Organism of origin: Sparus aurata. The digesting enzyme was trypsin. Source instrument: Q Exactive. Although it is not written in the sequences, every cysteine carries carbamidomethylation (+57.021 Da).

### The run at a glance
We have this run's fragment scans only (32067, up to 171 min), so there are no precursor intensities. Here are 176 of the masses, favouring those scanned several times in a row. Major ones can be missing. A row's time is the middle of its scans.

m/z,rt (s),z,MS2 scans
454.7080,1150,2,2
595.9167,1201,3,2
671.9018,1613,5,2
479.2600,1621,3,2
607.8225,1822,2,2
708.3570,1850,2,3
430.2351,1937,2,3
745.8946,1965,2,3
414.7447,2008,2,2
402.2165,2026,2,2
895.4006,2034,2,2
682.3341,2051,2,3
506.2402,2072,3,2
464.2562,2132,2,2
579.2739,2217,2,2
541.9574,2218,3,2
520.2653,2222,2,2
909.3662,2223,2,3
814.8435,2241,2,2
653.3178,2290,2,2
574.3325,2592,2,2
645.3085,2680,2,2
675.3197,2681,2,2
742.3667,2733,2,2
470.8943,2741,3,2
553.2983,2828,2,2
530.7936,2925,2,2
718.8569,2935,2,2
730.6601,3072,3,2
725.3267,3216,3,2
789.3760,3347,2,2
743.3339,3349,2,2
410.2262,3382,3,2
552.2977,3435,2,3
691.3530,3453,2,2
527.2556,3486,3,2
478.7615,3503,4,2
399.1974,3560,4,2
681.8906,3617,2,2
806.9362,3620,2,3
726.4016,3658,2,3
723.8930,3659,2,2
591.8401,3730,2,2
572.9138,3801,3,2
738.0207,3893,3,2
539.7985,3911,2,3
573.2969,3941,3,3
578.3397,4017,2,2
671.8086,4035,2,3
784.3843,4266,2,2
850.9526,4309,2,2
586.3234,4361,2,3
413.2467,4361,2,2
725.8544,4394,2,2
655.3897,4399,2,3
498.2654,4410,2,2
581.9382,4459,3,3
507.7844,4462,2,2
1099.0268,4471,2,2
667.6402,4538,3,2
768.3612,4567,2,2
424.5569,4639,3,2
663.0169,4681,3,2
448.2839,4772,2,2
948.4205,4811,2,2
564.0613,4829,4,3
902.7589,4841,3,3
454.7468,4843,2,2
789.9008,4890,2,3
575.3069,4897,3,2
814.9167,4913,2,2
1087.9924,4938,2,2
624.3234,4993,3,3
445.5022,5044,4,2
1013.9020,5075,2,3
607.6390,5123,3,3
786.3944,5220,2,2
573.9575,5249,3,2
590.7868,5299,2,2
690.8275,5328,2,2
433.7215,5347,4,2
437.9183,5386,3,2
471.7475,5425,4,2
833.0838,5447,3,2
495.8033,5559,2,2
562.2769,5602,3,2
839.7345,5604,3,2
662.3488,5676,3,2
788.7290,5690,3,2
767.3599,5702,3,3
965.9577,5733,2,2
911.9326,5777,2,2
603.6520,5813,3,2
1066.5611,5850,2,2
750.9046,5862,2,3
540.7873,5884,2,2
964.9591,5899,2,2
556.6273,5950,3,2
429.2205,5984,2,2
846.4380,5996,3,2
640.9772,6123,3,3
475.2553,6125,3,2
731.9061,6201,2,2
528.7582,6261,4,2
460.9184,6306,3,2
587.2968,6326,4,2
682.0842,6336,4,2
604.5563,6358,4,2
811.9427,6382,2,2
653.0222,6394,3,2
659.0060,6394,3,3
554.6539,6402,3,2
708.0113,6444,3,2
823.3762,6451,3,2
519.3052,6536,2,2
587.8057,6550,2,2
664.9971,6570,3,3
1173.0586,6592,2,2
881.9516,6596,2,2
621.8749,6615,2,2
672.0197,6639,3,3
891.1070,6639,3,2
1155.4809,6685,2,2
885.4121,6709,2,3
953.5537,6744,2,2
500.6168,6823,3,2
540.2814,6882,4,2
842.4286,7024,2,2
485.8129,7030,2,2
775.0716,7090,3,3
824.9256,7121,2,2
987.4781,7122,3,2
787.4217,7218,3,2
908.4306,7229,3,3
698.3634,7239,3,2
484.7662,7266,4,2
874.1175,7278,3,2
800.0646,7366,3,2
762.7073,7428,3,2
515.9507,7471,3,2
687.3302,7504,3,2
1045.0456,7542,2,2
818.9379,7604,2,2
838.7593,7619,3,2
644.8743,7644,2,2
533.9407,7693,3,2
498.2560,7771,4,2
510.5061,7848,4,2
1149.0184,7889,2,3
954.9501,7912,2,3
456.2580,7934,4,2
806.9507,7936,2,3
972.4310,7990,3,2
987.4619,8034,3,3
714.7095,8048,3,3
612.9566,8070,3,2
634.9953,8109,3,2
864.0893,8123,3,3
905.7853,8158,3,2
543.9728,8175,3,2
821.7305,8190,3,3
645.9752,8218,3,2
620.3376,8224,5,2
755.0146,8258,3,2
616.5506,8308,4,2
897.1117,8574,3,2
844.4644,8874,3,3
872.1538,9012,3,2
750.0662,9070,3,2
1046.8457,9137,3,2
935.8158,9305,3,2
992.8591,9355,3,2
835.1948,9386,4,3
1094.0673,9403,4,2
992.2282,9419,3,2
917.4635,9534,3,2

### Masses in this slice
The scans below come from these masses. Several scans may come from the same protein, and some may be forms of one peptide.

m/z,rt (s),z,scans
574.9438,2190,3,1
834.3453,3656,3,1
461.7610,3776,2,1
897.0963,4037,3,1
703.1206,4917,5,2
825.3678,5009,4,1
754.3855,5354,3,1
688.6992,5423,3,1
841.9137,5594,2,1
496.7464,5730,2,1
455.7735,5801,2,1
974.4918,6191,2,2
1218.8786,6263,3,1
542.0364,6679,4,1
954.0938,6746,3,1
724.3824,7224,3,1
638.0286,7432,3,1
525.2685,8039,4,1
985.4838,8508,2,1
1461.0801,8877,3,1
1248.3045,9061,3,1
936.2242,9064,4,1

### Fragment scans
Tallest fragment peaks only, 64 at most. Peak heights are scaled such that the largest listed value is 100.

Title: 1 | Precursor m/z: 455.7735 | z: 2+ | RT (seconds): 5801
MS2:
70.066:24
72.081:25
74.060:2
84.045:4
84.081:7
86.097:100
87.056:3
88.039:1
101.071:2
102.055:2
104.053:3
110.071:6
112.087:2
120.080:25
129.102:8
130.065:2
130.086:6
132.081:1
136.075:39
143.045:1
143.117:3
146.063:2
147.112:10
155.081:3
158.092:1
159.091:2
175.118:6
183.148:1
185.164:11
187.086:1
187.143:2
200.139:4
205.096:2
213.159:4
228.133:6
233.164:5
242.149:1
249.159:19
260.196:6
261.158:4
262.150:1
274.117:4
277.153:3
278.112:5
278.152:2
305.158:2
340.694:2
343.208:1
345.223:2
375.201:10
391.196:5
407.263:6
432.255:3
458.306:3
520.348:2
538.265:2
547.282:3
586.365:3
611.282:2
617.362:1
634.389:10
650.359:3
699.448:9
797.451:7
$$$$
Assignment: LYNLFIK
Posterior probability: 99%
Protein: Succinate--CoA ligase [ADP-forming] subunit beta, mitochondrial (SUCLA2, A0A671TS27)
Matched peaks: 86.097: Imm-L/I; 136.075: Imm-Y; 120.080: Imm-F; 249.159: a2; 147.112: y1; 634.389: y5; 375.201: internal NLF; 129.102: y1-H2O; 84.081: Imm-K-NH3; 797.451: y6; 260.196: y2; 228.133: internal NL; 130.086: y1-NH3; 407.263: y3; 391.196: b3; 233.164: internal LF-CO; 278.112: internal YN; 200.139: internal NL-CO; 261.158: internal LF; 277.153: b2; 87.056: Imm-N; 520.348: y4; 538.265: internal YNLF; 617.362: y5-NH3
Likely interfering peptide: LVLQLGLR, charge 2, m/z 456.31; its peaks: 175.118: y1; 213.159: b2; 345.223: y3; 458.306: y4; 586.365: y5; 699.448: y6

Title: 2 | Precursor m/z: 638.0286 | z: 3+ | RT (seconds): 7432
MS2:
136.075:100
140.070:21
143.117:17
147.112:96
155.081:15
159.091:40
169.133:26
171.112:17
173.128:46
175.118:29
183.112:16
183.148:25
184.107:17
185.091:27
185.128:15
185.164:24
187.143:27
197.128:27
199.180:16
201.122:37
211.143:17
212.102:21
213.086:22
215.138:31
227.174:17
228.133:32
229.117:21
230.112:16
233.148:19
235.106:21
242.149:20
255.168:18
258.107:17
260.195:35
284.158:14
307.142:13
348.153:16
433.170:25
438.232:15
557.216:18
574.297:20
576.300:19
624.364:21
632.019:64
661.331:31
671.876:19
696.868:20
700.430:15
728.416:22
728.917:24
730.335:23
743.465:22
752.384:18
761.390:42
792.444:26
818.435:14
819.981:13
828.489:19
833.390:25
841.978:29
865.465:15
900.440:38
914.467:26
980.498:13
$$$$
Assignment: QTVQLREWQLQELLK
Posterior probability: 99%
Protein: 1-phosphatidylinositol 4,5-bisphosphate phosphodiesterase (PLCB3, A0A671Z142)
Matched peaks: 147.112: y1; 632.019: precursor-H2O+++; 761.390: b12-H2O++; 159.091: Imm-W; 260.195: y2; 841.978: y13++; 187.143: y3++; 792.444: y12++; 728.917: y11++ isotope; 213.086: b2-NH3; 728.416: y11++; 743.465: y6; 212.102: b2-H2O; 696.868: b11-H2O++; 576.300: b9-H2O++; 671.876: y10++; 230.112: b2

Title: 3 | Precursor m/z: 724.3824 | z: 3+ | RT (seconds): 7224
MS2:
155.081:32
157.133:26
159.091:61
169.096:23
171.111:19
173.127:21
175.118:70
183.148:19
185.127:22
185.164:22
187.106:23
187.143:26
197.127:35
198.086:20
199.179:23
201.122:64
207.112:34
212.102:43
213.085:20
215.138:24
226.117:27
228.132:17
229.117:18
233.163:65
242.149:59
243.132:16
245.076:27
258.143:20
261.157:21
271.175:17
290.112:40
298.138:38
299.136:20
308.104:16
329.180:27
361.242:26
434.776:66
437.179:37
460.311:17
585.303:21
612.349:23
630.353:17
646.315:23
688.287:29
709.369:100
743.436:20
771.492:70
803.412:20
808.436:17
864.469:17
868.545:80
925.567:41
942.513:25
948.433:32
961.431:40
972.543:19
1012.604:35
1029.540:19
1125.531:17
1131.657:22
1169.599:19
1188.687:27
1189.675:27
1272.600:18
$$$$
Assignment: FIKWDEEPNSGPPTLVTLK
Posterior probability: 90%
Protein: 1-phosphatidylinositol 4,5-bisphosphate phosphodiesterase (PLCB3, A0A671Z142)
Matched peaks: 868.545: y8; 771.492: y7; 434.776: y8++; 233.163: a2; 159.091: Imm-W; 925.567: y9; 1012.604: y10; 948.433: b7; 361.242: y3; 612.349: y12++; 261.157: b2; 299.136: internal PNS; 460.311: y4

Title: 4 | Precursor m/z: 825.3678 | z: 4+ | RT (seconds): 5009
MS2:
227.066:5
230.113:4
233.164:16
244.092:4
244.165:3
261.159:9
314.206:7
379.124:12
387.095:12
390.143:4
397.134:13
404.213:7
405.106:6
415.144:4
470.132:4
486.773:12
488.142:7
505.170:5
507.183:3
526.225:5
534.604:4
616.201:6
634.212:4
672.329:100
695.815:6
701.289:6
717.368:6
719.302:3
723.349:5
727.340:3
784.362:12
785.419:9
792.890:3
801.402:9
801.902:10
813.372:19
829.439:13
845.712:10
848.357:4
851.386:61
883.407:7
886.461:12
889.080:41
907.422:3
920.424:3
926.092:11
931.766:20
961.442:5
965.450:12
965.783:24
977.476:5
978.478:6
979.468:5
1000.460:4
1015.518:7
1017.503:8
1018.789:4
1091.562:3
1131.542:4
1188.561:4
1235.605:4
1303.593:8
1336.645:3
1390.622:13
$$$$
Assignment: EDCTQINSGNYWNDRPCTDRVPSVCVR
Posterior probability: 90%
Protein: Galactose-specific lectin nattectin-like (LOC115584950, A0A671U3V0)
Matched peaks: 851.386: y21+++; 889.080: y22+++; 965.783: y24+++ isotope; 931.766: y23+++; 813.372: y20+++; 965.450: y24+++; 486.773: y8++; 784.362: y19+++; 387.095: b3-H2O; 801.902: y13++ isotope; 801.402: y13++; 488.142: b4-H2O; 405.106: b3; 717.368: y6; 616.201: b5-H2O; 227.066: b2-H2O; 505.170: internal DCTQ; 723.349: y12++; 534.604: y13+++; 634.212: b5; 1000.460: y16-NH3++; 390.143: internal CTQ; 1018.789: y25+++; 792.890: y13-NH3++; 727.340: y17+++; 907.422: y15-NH3++

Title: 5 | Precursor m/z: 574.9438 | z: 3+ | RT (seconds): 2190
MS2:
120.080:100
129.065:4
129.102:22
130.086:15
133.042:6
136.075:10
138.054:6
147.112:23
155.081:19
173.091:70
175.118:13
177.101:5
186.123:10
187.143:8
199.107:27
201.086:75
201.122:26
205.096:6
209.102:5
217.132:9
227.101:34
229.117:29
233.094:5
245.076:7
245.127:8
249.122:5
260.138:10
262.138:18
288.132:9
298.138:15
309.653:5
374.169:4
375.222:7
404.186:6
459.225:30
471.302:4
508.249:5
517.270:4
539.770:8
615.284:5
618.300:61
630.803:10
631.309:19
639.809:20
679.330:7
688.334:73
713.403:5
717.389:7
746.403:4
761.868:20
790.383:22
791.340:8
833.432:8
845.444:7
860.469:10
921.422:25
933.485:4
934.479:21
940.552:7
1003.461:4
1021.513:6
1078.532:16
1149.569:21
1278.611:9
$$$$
Assignment: AEFPEAGSTSKNELDK
Posterior probability: 99%
Protein: Protein S100-G-like (LOC115566665, A0A671W8K6)
Matched peaks: 120.080: Imm-F; 201.086: b2; 688.334: y13++; 173.091: a2; 618.300: y5; 227.101: internal PE; 459.225: y8-NH3++; 229.117: internal LD; 199.107: internal PE-CO; 201.122: internal LD-CO; 147.112: y1; 129.102: y1-H2O; 934.479: y8; 1149.569: y11; 761.868: y14++; 639.809: y12++; 262.138: y2; 1078.532: y10; 298.138: internal PEA; 130.086: y1-NH3; 630.803: y12-H2O++; 217.132: internal FP-CO; 1278.611: y12; 833.432: y7; 539.770: y10++; 245.127: internal FP; 375.222: y3; 679.330: y13-H2O++; 1021.513: y9; 508.249: y14+++; 129.065: internal AG; 746.403: y6; 374.169: internal EFP

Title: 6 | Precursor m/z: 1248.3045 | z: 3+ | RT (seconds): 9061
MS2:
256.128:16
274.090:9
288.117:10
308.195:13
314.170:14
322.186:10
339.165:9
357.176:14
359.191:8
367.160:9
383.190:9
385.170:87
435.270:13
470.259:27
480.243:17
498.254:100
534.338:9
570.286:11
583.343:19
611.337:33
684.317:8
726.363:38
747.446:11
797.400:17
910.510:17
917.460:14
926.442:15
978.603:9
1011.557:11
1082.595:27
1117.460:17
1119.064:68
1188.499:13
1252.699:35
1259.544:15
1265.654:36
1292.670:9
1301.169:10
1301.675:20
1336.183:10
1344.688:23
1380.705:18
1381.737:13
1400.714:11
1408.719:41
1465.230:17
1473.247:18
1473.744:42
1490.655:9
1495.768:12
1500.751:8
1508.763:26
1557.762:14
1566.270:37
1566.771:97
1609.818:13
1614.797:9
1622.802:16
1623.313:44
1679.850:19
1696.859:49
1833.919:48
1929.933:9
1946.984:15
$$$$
Assignment: PSAELIDAEGASAPLMELLHSNNEGIATYAAAVLFR as its M+1 isotope
Posterior probability: 90%
Matched peaks: 498.254: b5; 1566.771: y30++ isotope; 385.170: b4; 1696.859: y16; 1833.919: y17; 1623.313: y31++ isotope; 1473.744: y28++ isotope; 1408.719: y27++; 726.363: b7; 1566.270: y30++; 1265.654: y23++; 1252.699: y12; 611.337: b6; 470.259: a5; 1082.595: y10; 1508.763: y29++; 1344.688: y25++; 1301.675: y24++ isotope; 583.343: a6; 1473.247: y28++; 910.510: y8; 480.243: b5-H2O; 797.400: b8; 1622.802: y31++; 256.128: b3; 1946.984: y18; 926.442: b9; 314.170: internal AEL; 1557.762: y30-NH3++; 357.176: a4; 917.460: y17++; 435.270: y3; 1381.737: y13; 1609.818: y15; 747.446: y7; 1011.557: y9; 322.186: y2; 1301.169: y24++; 1336.183: y25-NH3++; 288.117: internal SAE; 367.160: b4-H2O; 534.338: y4; 1292.670: y24-NH3++

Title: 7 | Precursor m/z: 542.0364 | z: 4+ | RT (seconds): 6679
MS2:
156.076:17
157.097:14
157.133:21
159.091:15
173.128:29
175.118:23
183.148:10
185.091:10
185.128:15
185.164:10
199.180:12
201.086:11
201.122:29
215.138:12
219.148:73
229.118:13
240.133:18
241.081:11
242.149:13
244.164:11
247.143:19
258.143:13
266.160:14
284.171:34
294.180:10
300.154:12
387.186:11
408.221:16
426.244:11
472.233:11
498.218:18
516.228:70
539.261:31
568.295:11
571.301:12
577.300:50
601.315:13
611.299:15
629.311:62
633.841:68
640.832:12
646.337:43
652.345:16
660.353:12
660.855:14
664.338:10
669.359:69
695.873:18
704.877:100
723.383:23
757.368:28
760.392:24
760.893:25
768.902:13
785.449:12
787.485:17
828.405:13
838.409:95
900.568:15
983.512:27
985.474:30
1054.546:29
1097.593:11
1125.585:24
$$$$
Assignment: KEEELQAALARIEEEAAHK
Posterior probability: 99%
Protein: Myosin-9 (MYH9, A0A671YF00)
Matched peaks: 704.877: y13++; 516.228: b4; 669.359: y12++; 633.841: y11++; 629.311: b5; 577.300: y10++; 284.171: y2; 757.368: b6; 760.893: y14-NH3++ isotope; 760.392: y14-NH3++; 157.133: internal AL-CO; 695.873: y13-H2O++; 240.133: b2-H2O; 498.218: b4-H2O; 611.299: b5-H2O; 185.128: internal AL; 266.160: y2-H2O; 660.855: y12-H2O++ isotope; 601.315: a5; 828.405: b7; 768.902: y14++; 242.149: internal LQ; 258.143: b2; 660.353: y12-H2O++; 426.244: y4; 387.186: b3; 568.295: y10-H2O++; 201.086: internal EA; 185.091: b3-H2O++
Likely interfering peptide: VFDAIMNFK, charge 2, m/z 542.78; its peaks: 247.143: b2; 294.180: y2; 408.221: y3; 539.261: y4; 652.345: y5; 723.383: y6; 838.409: y7; 985.474: y8

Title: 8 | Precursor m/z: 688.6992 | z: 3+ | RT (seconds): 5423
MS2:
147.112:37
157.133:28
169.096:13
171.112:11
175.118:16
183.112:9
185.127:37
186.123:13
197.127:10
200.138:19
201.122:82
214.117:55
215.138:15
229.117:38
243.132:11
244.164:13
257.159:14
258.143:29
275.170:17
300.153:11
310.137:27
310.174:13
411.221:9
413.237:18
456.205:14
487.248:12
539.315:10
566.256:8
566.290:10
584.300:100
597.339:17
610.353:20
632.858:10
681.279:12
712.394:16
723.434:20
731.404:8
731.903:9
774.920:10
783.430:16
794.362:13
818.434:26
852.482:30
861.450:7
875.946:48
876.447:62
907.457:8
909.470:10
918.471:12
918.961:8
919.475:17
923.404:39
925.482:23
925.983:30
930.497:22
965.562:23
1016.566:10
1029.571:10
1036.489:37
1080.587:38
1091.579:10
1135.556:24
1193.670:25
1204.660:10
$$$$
Assignment: GGVVDSSSGLLAIRNPETYK as its M+1 isotope
Posterior probability: 99%
Protein: Complement C8 alpha chain (C8A, A0A671W938)
Matched peaks: 876.447: y16++ isotope; 214.117: b3; 875.946: y16++; 147.112: y1; 925.983: y17++ isotope; 818.434: y15++; 925.482: y17++; 186.123: a3; 310.174: y2; 1091.579: y9; 774.920: y14++; 1204.660: y10; 731.903: y13++ isotope; 411.221: y3; 731.404: y13++; 907.457: y7

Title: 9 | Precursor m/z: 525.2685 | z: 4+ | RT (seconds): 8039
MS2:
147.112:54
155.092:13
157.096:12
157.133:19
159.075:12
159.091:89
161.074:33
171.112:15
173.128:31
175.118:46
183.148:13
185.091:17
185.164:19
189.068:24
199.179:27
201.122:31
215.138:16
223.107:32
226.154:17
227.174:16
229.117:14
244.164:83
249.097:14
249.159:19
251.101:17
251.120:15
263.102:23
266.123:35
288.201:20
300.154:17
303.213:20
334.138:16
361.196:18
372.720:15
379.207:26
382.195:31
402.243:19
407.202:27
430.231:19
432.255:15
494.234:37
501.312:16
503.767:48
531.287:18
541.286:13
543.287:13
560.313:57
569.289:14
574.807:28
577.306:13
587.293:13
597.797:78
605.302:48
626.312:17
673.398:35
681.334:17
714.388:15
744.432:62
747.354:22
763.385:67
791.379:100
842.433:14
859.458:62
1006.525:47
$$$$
Assignment: SYRPTWIGMFDAIQERK
Posterior probability: 99%
Protein: a variant or close relative of Galactose-specific lectin nattectin-like (LOC115584950, A0A671U3V0)
Matched peaks: 791.379: b6; 159.091: Imm-W; 597.797: y10++; 763.385: a6; 859.458: y7; 744.432: y6; 560.313: y4; 147.112: y1; 605.302: b5; 503.767: y8++; 1006.525: y8; 673.398: y5; 161.074: internal GM-CO; 223.107: a2; 407.202: b3; 379.207: a3; 189.068: internal GM; 263.102: internal FD; 303.213: y2; 430.231: y7++; 251.101: b2; 300.154: internal DAI; 334.138: internal FDA; 171.112: internal IG; 372.720: y6++; 432.255: y3; 569.289: y9++; 842.433: y7-NH3; 587.293: b5-H2O; 577.306: a5; 541.286: internal RPTW; 543.287: y4-NH3

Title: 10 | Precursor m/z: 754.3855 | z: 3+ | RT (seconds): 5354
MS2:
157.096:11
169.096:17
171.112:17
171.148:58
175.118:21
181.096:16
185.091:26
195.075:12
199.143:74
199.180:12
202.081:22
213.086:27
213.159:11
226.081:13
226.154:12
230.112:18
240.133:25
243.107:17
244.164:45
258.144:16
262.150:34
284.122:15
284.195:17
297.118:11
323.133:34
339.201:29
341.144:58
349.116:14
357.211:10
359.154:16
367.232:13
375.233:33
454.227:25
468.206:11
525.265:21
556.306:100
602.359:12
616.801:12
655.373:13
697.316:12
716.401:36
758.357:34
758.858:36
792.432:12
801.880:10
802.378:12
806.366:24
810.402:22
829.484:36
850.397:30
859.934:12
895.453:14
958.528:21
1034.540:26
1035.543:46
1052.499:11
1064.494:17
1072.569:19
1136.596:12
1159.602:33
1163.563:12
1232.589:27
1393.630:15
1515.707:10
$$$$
Assignment: ETQLAVLIEDNNEHVPSQPK
Posterior probability: 90%
Protein: 1-phosphatidylinositol 4,5-bisphosphate phosphodiesterase (PLCB3, A0A671Z142)
Matched peaks: 556.306: y5; 341.144: b3-H2O; 244.164: y2; 213.086: b2-H2O; 454.227: b4-H2O; 810.402: y14++; 525.265: b5-H2O; 284.195: internal LAV; 359.154: b3; 1393.630: y12; 895.453: y16++; 655.373: y6; 792.432: y7; 802.378: y14-NH3++ isotope; 226.154: y2-H2O; 859.934: y15++; 697.316: y12++; 801.880: y14-NH3++

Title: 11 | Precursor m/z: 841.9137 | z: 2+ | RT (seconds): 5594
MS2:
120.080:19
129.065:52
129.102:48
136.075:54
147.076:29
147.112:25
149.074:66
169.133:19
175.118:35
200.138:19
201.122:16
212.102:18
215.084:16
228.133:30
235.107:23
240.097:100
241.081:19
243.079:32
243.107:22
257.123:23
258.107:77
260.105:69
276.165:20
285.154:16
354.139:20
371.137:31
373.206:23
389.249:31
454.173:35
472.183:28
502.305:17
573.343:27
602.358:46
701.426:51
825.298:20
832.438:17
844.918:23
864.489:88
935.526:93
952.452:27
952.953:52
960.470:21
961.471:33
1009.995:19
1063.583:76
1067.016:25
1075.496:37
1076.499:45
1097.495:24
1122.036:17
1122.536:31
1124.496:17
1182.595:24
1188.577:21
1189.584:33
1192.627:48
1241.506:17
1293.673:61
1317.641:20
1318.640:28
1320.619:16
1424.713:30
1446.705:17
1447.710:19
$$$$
Assignment: none found

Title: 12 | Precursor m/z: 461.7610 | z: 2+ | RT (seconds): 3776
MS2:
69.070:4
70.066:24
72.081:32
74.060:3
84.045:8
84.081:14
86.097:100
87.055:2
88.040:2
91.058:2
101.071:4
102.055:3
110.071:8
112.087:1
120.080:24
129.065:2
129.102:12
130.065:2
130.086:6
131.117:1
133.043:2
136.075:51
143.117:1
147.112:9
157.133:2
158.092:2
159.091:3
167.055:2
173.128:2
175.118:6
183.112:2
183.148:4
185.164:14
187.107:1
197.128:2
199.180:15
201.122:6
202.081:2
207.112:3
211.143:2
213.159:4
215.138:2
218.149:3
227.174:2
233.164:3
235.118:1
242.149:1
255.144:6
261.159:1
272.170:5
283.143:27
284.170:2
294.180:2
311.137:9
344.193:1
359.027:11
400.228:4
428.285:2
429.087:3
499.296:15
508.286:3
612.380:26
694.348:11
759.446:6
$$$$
Assignment: YFIVQPR
Posterior probability: 98%
Protein: Galactose-specific lectin nattectin-like (LOC115584950, A0A671U3V0)
Matched peaks: 86.097: Imm-L/I; 136.075: Imm-Y; 72.081: Imm-V; 283.143: a2; 612.380: y5; 120.080: Imm-F; 70.066: Imm-P; 499.296: y4; 185.164: internal IV-CO; 311.137: b2; 84.045: Imm-Q-NH3; 175.118: y1; 255.144: y2-NH3; 759.446: y6; 272.170: y2; 213.159: internal IV; 400.228: y3; 101.071: Imm-Q; 233.164: internal FI-CO; 158.092: y1-NH3; 261.159: internal FI; 112.087: Imm-R-NH3

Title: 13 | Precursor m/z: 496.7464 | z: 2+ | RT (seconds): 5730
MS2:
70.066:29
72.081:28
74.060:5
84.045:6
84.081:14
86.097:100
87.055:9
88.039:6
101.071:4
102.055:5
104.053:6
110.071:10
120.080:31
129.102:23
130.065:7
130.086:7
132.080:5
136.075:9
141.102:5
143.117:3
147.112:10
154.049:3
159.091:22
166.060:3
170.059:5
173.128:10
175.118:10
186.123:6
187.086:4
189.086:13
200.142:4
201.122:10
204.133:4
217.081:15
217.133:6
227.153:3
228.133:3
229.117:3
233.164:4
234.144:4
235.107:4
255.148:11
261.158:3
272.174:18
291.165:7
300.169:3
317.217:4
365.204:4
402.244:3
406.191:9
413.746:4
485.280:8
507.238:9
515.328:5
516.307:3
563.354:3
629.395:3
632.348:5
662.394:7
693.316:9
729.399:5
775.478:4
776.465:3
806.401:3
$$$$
Assignment: WLWTDGSK
Posterior probability: 99%
Protein: a variant or close relative of Galactose-specific lectin nattectin-like (LOC115584950, A0A671U3V0)
Matched peaks: 86.097: Imm-L/I; 129.102: y1-H2O; 159.091: Imm-W; 272.174: a2; 84.081: Imm-K-NH3; 147.112: y1; 406.191: y4; 507.238: y5; 693.316: y6; 291.165: y3; 130.086: y1-NH3; 88.039: Imm-D; 74.060: Imm-T; 234.144: y2; 300.169: b2; 806.401: y7

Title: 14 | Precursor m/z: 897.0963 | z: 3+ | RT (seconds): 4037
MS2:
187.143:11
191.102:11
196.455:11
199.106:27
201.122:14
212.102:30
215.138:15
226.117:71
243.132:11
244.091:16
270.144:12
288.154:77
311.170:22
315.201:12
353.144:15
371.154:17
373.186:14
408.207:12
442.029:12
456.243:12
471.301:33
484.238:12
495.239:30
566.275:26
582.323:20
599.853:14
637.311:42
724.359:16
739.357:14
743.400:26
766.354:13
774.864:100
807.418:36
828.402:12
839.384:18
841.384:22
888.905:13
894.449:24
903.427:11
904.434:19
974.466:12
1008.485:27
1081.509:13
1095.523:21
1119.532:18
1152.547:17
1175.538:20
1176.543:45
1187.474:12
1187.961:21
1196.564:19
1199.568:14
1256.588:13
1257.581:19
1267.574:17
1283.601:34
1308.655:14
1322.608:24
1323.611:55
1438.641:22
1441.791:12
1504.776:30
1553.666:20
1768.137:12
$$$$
Assignment: no confident match

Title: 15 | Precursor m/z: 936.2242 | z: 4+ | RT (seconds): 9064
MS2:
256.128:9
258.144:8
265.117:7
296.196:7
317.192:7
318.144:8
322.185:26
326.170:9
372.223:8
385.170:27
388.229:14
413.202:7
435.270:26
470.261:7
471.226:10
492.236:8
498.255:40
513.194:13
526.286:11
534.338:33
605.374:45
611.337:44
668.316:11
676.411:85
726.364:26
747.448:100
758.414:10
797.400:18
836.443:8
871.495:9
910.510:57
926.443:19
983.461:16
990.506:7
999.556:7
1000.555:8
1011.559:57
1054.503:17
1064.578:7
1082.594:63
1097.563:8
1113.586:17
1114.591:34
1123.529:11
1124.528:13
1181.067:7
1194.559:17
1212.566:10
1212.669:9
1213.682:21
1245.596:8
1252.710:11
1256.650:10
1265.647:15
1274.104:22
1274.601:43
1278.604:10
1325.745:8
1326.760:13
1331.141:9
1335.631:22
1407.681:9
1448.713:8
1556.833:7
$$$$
Assignment: PSAELIDAEGASAPLMELLHSNNEGIATYAAAVLFR
Posterior probability: 90%
Matched peaks: 747.448: y7; 676.411: y6; 1082.594: y10; 910.510: y8; 1011.559: y9; 605.374: y5; 611.337: b6; 1274.601: b25++ isotope; 498.255: b5; 534.338: y4; 385.170: b4; 322.185: y2; 726.364: b7; 435.270: y3; 1274.104: b25++; 926.443: b9; 797.400: b8; 1194.559: b13-H2O; 1054.503: b11; 983.461: b10; 1265.647: y23++; 1124.528: b12-H2O isotope; 1123.529: b12-H2O; 1252.710: y12; 1256.650: y23-H2O++; 1212.566: b13; 471.226: internal PLME; 256.128: b3; 1407.681: b28-H2O++; 1245.596: b24++; 470.261: a5; 1064.578: y10-H2O; 265.117: internal TY; 1181.067: b23++

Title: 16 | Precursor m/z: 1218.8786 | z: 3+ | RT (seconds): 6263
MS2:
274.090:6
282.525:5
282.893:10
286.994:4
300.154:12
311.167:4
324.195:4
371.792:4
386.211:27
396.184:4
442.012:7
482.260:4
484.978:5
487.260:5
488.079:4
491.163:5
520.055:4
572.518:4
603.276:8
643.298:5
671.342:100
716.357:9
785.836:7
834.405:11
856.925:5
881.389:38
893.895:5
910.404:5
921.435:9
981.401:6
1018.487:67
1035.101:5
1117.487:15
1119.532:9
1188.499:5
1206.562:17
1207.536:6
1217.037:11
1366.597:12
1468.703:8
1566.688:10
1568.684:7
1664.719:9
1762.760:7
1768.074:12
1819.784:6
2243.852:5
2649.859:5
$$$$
Assignment: DALFSSLSNNSSPTPSSGSGPPSNCSTPSYPSTPNR
Posterior probability: 90%
Protein: 1-phosphatidylinositol 4,5-bisphosphate phosphodiesterase (PLCB3, A0A671Z142)
Matched peaks: 671.342: y6; 1018.487: y9; 881.389: y16++; 386.211: y3; 1206.562: y11; 1117.487: y22++; 300.154: b3; 1366.597: y12; 834.405: y7; 1119.532: y10; 921.435: y8; 716.357: b7-H2O; 1664.719: y15; 603.276: b6-H2O; 1819.784: b19-NH3; 1207.536: y24-H2O++; 487.260: y4; 396.184: internal PPSN

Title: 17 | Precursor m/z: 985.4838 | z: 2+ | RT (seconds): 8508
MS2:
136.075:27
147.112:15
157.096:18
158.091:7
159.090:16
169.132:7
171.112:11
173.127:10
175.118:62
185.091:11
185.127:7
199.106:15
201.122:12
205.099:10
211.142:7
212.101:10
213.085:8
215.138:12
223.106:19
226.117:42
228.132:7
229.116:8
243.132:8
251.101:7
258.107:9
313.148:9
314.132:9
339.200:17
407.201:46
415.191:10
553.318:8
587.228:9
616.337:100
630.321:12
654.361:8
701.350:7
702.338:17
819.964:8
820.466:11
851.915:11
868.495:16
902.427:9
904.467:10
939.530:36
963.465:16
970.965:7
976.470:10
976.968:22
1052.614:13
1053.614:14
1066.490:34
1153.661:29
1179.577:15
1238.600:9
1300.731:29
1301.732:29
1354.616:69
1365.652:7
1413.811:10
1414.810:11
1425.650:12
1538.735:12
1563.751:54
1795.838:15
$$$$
Relative to scan 9, the neutral mass is about 128.09 Da lighter. Shared peaks include that scan's b2 and b3. Shifted by that mass: scan 9's y2 to 175.118 (y1 here), y6 to 616.337 (y5 here).
Assignment: SYRPTWIGMFDAIQER
Posterior probability: 99%
Protein: a variant or close relative of Galactose-specific lectin nattectin-like (LOC115584950, A0A671U3V0)
Matched peaks: 616.337: y5; 1354.616: b11; 175.118: y1; 1563.751: y13; 407.201: b3; 1066.490: y9; 136.075: Imm-Y; 976.968: precursor-NH3++; 223.106: a2; 159.090: Imm-W; 1179.577: y10; 1795.838: b15; 199.106: internal PT; 1538.735: b13; 1425.650: b12; 171.112: internal IG; 851.915: y14-NH3++; 415.191: y3-NH3; 976.470: precursor-H2O++; 904.467: b7; 258.107: internal QE; 251.101: b2; 158.091: y1-NH3; 185.127: internal AI; 1365.652: y11

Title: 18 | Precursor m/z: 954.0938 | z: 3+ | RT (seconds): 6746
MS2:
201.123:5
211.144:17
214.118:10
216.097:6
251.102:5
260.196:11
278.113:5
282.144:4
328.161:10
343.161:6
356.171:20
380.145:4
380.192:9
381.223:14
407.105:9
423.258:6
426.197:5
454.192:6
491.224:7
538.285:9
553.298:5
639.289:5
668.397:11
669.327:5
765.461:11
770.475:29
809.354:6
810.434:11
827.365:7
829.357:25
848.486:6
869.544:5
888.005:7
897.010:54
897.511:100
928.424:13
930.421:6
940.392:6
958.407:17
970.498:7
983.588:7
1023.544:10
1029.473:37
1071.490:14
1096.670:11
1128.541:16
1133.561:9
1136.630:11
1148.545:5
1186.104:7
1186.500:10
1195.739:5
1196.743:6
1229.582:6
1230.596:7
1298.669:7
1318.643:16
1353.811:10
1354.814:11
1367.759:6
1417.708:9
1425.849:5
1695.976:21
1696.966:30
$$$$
Assignment: unassigned
Several fragments fit a peptide of similar m/z: IPPSSAGTVLNVPAGATILK, charge 2, m/z 953.55; its peaks: 211.144: b2; 260.196: y2; 553.298: b6; 770.475: y8; 810.434: b9; 869.544: y9; 983.588: y10; 1096.670: y11; 1136.630: b12; 1195.739: y12; 1353.811: y14

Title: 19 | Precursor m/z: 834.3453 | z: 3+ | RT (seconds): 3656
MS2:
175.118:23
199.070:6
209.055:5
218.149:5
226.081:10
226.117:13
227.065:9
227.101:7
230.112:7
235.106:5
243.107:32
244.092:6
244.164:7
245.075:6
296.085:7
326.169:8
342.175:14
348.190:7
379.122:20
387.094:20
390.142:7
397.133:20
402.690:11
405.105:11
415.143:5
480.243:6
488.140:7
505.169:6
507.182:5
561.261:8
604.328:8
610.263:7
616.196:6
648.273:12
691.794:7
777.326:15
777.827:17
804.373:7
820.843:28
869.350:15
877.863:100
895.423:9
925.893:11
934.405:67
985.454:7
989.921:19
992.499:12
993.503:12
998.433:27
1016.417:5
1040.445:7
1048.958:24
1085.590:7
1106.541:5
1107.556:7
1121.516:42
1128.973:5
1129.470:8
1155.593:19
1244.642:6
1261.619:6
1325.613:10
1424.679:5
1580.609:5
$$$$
Assignment: EDCTQINSGNYWNDRPCTDR
Posterior probability: 99%
Protein: Galactose-specific lectin nattectin-like (LOC115584950, A0A671U3V0)
Matched peaks: 877.863: y14++; 934.405: y15++; 820.843: y13++; 998.433: y16++; 1048.958: y17++; 175.118: y1; 387.094: b3-H2O; 989.921: y16-NH3++; 777.827: y12++ isotope; 777.326: y12++; 869.350: y14-NH3++; 648.273: y5; 402.690: y6++; 405.105: b3; 925.893: y15-NH3++; 227.065: b2-H2O; 1129.470: y18++ isotope; 804.373: y6; 230.112: internal TQ; 691.794: y10++; 610.263: y9++; 1040.445: y17-NH3++; 488.140: b4-H2O; 390.142: internal CTQ; 616.196: b5-H2O; 505.169: internal DCTQ; 245.075: b2; 1016.417: y8-NH3; 1128.973: y18++

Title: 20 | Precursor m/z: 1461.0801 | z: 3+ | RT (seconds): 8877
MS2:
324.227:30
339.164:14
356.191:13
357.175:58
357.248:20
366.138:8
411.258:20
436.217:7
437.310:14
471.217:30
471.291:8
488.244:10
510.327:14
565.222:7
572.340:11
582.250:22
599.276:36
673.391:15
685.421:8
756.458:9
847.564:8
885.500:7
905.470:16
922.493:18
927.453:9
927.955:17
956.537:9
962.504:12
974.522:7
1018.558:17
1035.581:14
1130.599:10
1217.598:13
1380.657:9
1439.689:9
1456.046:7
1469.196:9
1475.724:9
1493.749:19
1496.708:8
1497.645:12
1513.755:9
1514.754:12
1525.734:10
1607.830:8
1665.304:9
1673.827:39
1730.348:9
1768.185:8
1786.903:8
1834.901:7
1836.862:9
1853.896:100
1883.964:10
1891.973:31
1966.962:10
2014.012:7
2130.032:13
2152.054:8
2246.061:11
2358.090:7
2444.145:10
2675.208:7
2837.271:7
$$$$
Assignment: NELNQPLLLPSLLVYTEAQDYIPNEHQEYAEALTNPIK
Posterior probability: 99%
Protein: 1-phosphatidylinositol 4,5-bisphosphate phosphodiesterase (PLCB3, A0A671Z142)
Matched peaks: 1853.896: y16; 357.175: b3; 1673.827: y29++; 599.276: b5; 1891.973: y33++; 324.227: internal PLL; 471.217: b4; 582.250: b5-NH3; 411.258: internal LLPS; 357.248: y3; 922.493: b8; 1018.558: b9-NH3; 927.955: y16++ isotope; 905.470: b8-NH3; 673.391: internal PSLLVY; 1035.581: b9; 437.310: internal PLLL; 339.164: b3-H2O; 510.327: internal PSLLV; 2130.032: y18; 356.191: internal LNQ; 1514.754: y13 isotope; 572.340: y5; 1966.962: y17; 2444.145: y21; 1730.348: y30++; 756.458: y7; 1836.862: y16-NH3; 956.537: y9; 1513.755: y13; 1665.304: y29-NH3++; 927.453: y16++; 471.291: y4; 1786.903: y31++; 685.421: y6; 885.500: y8

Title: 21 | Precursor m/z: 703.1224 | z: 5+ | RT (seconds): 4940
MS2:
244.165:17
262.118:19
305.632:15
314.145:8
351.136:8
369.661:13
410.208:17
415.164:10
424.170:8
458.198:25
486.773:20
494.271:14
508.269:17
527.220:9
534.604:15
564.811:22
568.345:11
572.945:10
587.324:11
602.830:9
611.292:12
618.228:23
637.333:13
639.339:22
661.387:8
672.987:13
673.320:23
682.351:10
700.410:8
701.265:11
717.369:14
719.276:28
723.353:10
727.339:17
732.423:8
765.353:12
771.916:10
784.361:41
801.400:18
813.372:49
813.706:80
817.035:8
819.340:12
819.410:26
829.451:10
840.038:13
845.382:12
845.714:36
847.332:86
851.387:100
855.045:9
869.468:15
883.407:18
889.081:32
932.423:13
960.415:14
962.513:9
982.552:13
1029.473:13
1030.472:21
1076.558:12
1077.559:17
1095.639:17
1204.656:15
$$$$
Relative to scan 4, this peptide measures about 213.13 Da heavier. The peaks in common include that scan's y12++, y13++, y13+++, y17+++, y19+++, y20+++, y21+++ and y22+++. Shifted by that mass: that scan's b3 to 618.228 (b5 here), b5 to 847.332 (b7 here).
Assignment: GREDCTQINSGNYWNDRPCTDRVPSVCVR
Posterior probability: 90%
Protein: Galactose-specific lectin nattectin-like (LOC115584950, A0A671U3V0)
Matched peaks: 851.387: y21+++; 847.332: b7; 813.706: y20+++ isotope; 813.372: y20+++; 784.361: y19+++; 889.081: y22+++; 719.276: b6; 458.198: b4; 673.320: y16+++ isotope; 618.228: b5; 486.773: y8++; 801.400: y13++; 727.339: y17+++; 534.604: y13+++; 960.415: b8; 717.369: y6; 932.423: a8; 672.987: y16+++; 765.353: y18+++; 819.340: a7; 701.265: b6-H2O; 572.945: y14+++; 723.353: y12++; 415.164: b7-H2O++; 351.136: b6-H2O++; 424.170: b7++

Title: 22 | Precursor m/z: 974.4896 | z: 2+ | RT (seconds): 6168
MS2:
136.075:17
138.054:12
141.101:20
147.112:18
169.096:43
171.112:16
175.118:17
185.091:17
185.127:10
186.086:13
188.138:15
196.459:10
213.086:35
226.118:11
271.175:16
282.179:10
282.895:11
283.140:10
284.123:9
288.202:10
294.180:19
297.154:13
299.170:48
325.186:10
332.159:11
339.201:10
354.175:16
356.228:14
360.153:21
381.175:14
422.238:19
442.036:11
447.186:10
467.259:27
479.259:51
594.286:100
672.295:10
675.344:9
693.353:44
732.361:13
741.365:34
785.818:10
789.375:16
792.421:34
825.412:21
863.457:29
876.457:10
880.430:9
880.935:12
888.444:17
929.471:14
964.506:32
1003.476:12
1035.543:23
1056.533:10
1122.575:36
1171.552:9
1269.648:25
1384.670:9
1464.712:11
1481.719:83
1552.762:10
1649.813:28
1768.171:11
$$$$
Assignment: no peptide assigned

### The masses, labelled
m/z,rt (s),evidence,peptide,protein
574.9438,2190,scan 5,AEFPEAGSTSKNELDK,Protein S100-G-like (A0A671W8K6)
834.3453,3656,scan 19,EDCTQINSGNYWNDRPCTDR,Galactose-specific lectin nattectin-like (A0A671U3V0)
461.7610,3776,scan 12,YFIVQPR,Galactose-specific lectin nattectin-like (A0A671U3V0)
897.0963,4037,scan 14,unknown,-
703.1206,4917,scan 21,GREDCTQINSGNYWNDRPCTDRVPSVCVR,Galactose-specific lectin nattectin-like (A0A671U3V0)
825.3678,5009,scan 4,EDCTQINSGNYWNDRPCTDRVPSVCVR,Galactose-specific lectin nattectin-like (A0A671U3V0)
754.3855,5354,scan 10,ETQLAVLIEDNNEHVPSQPK,PLCB3
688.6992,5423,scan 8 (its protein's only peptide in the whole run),GGVVDSSSGLLAIRNPETYK as its M+1 isotope,C8A (rests on one peptide)
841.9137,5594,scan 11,unknown,-
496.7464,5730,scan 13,WLWTDGSK,a variant or close relative of Galactose-specific lectin nattectin-like (A0A671U3V0)
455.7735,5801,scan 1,LYNLFIK,SUCLA2
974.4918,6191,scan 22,unknown,-
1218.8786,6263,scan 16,DALFSSLSNNSSPTPSSGSGPPSNCSTPSYPSTPNR,PLCB3
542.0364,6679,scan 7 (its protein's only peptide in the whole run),KEEELQAALARIEEEAAHK,MYH9 (rests on one peptide)
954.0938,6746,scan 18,unknown,-
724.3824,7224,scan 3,FIKWDEEPNSGPPTLVTLK,PLCB3
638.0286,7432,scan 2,QTVQLREWQLQELLK,PLCB3
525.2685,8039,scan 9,SYRPTWIGMFDAIQERK,a variant or close relative of Galactose-specific lectin nattectin-like (A0A671U3V0)
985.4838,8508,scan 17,SYRPTWIGMFDAIQER,a variant or close relative of Galactose-specific lectin nattectin-like (A0A671U3V0)
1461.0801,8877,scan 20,NELNQPLLLPSLLVYTEAQDYIPNEHQEYAEALTNPIK,PLCB3
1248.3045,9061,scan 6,PSAELIDAEGASAPLMELLHSNNEGIATYAAAVLFR as its M+1 isotope,-
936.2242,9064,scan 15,PSAELIDAEGASAPLMELLHSNNEGIATYAAAVLFR,-

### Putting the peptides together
- Scans 2, 3, 10, 16 and 20: 5 peptides of 1-phosphatidylinositol 4,5-bisphosphate phosphodiesterase (PLCB3, A0A671Z142). These scans cover residues 28-46, 806-843, 852-871, 1020-1034 and 1193-1228 of its 1262 residues.
- Scans 4, 9, 12, 13, 17, 19 and 21: 7 peptides of Galactose-specific lectin nattectin-like (LOC115584950, A0A671U3V0) or of its close relatives.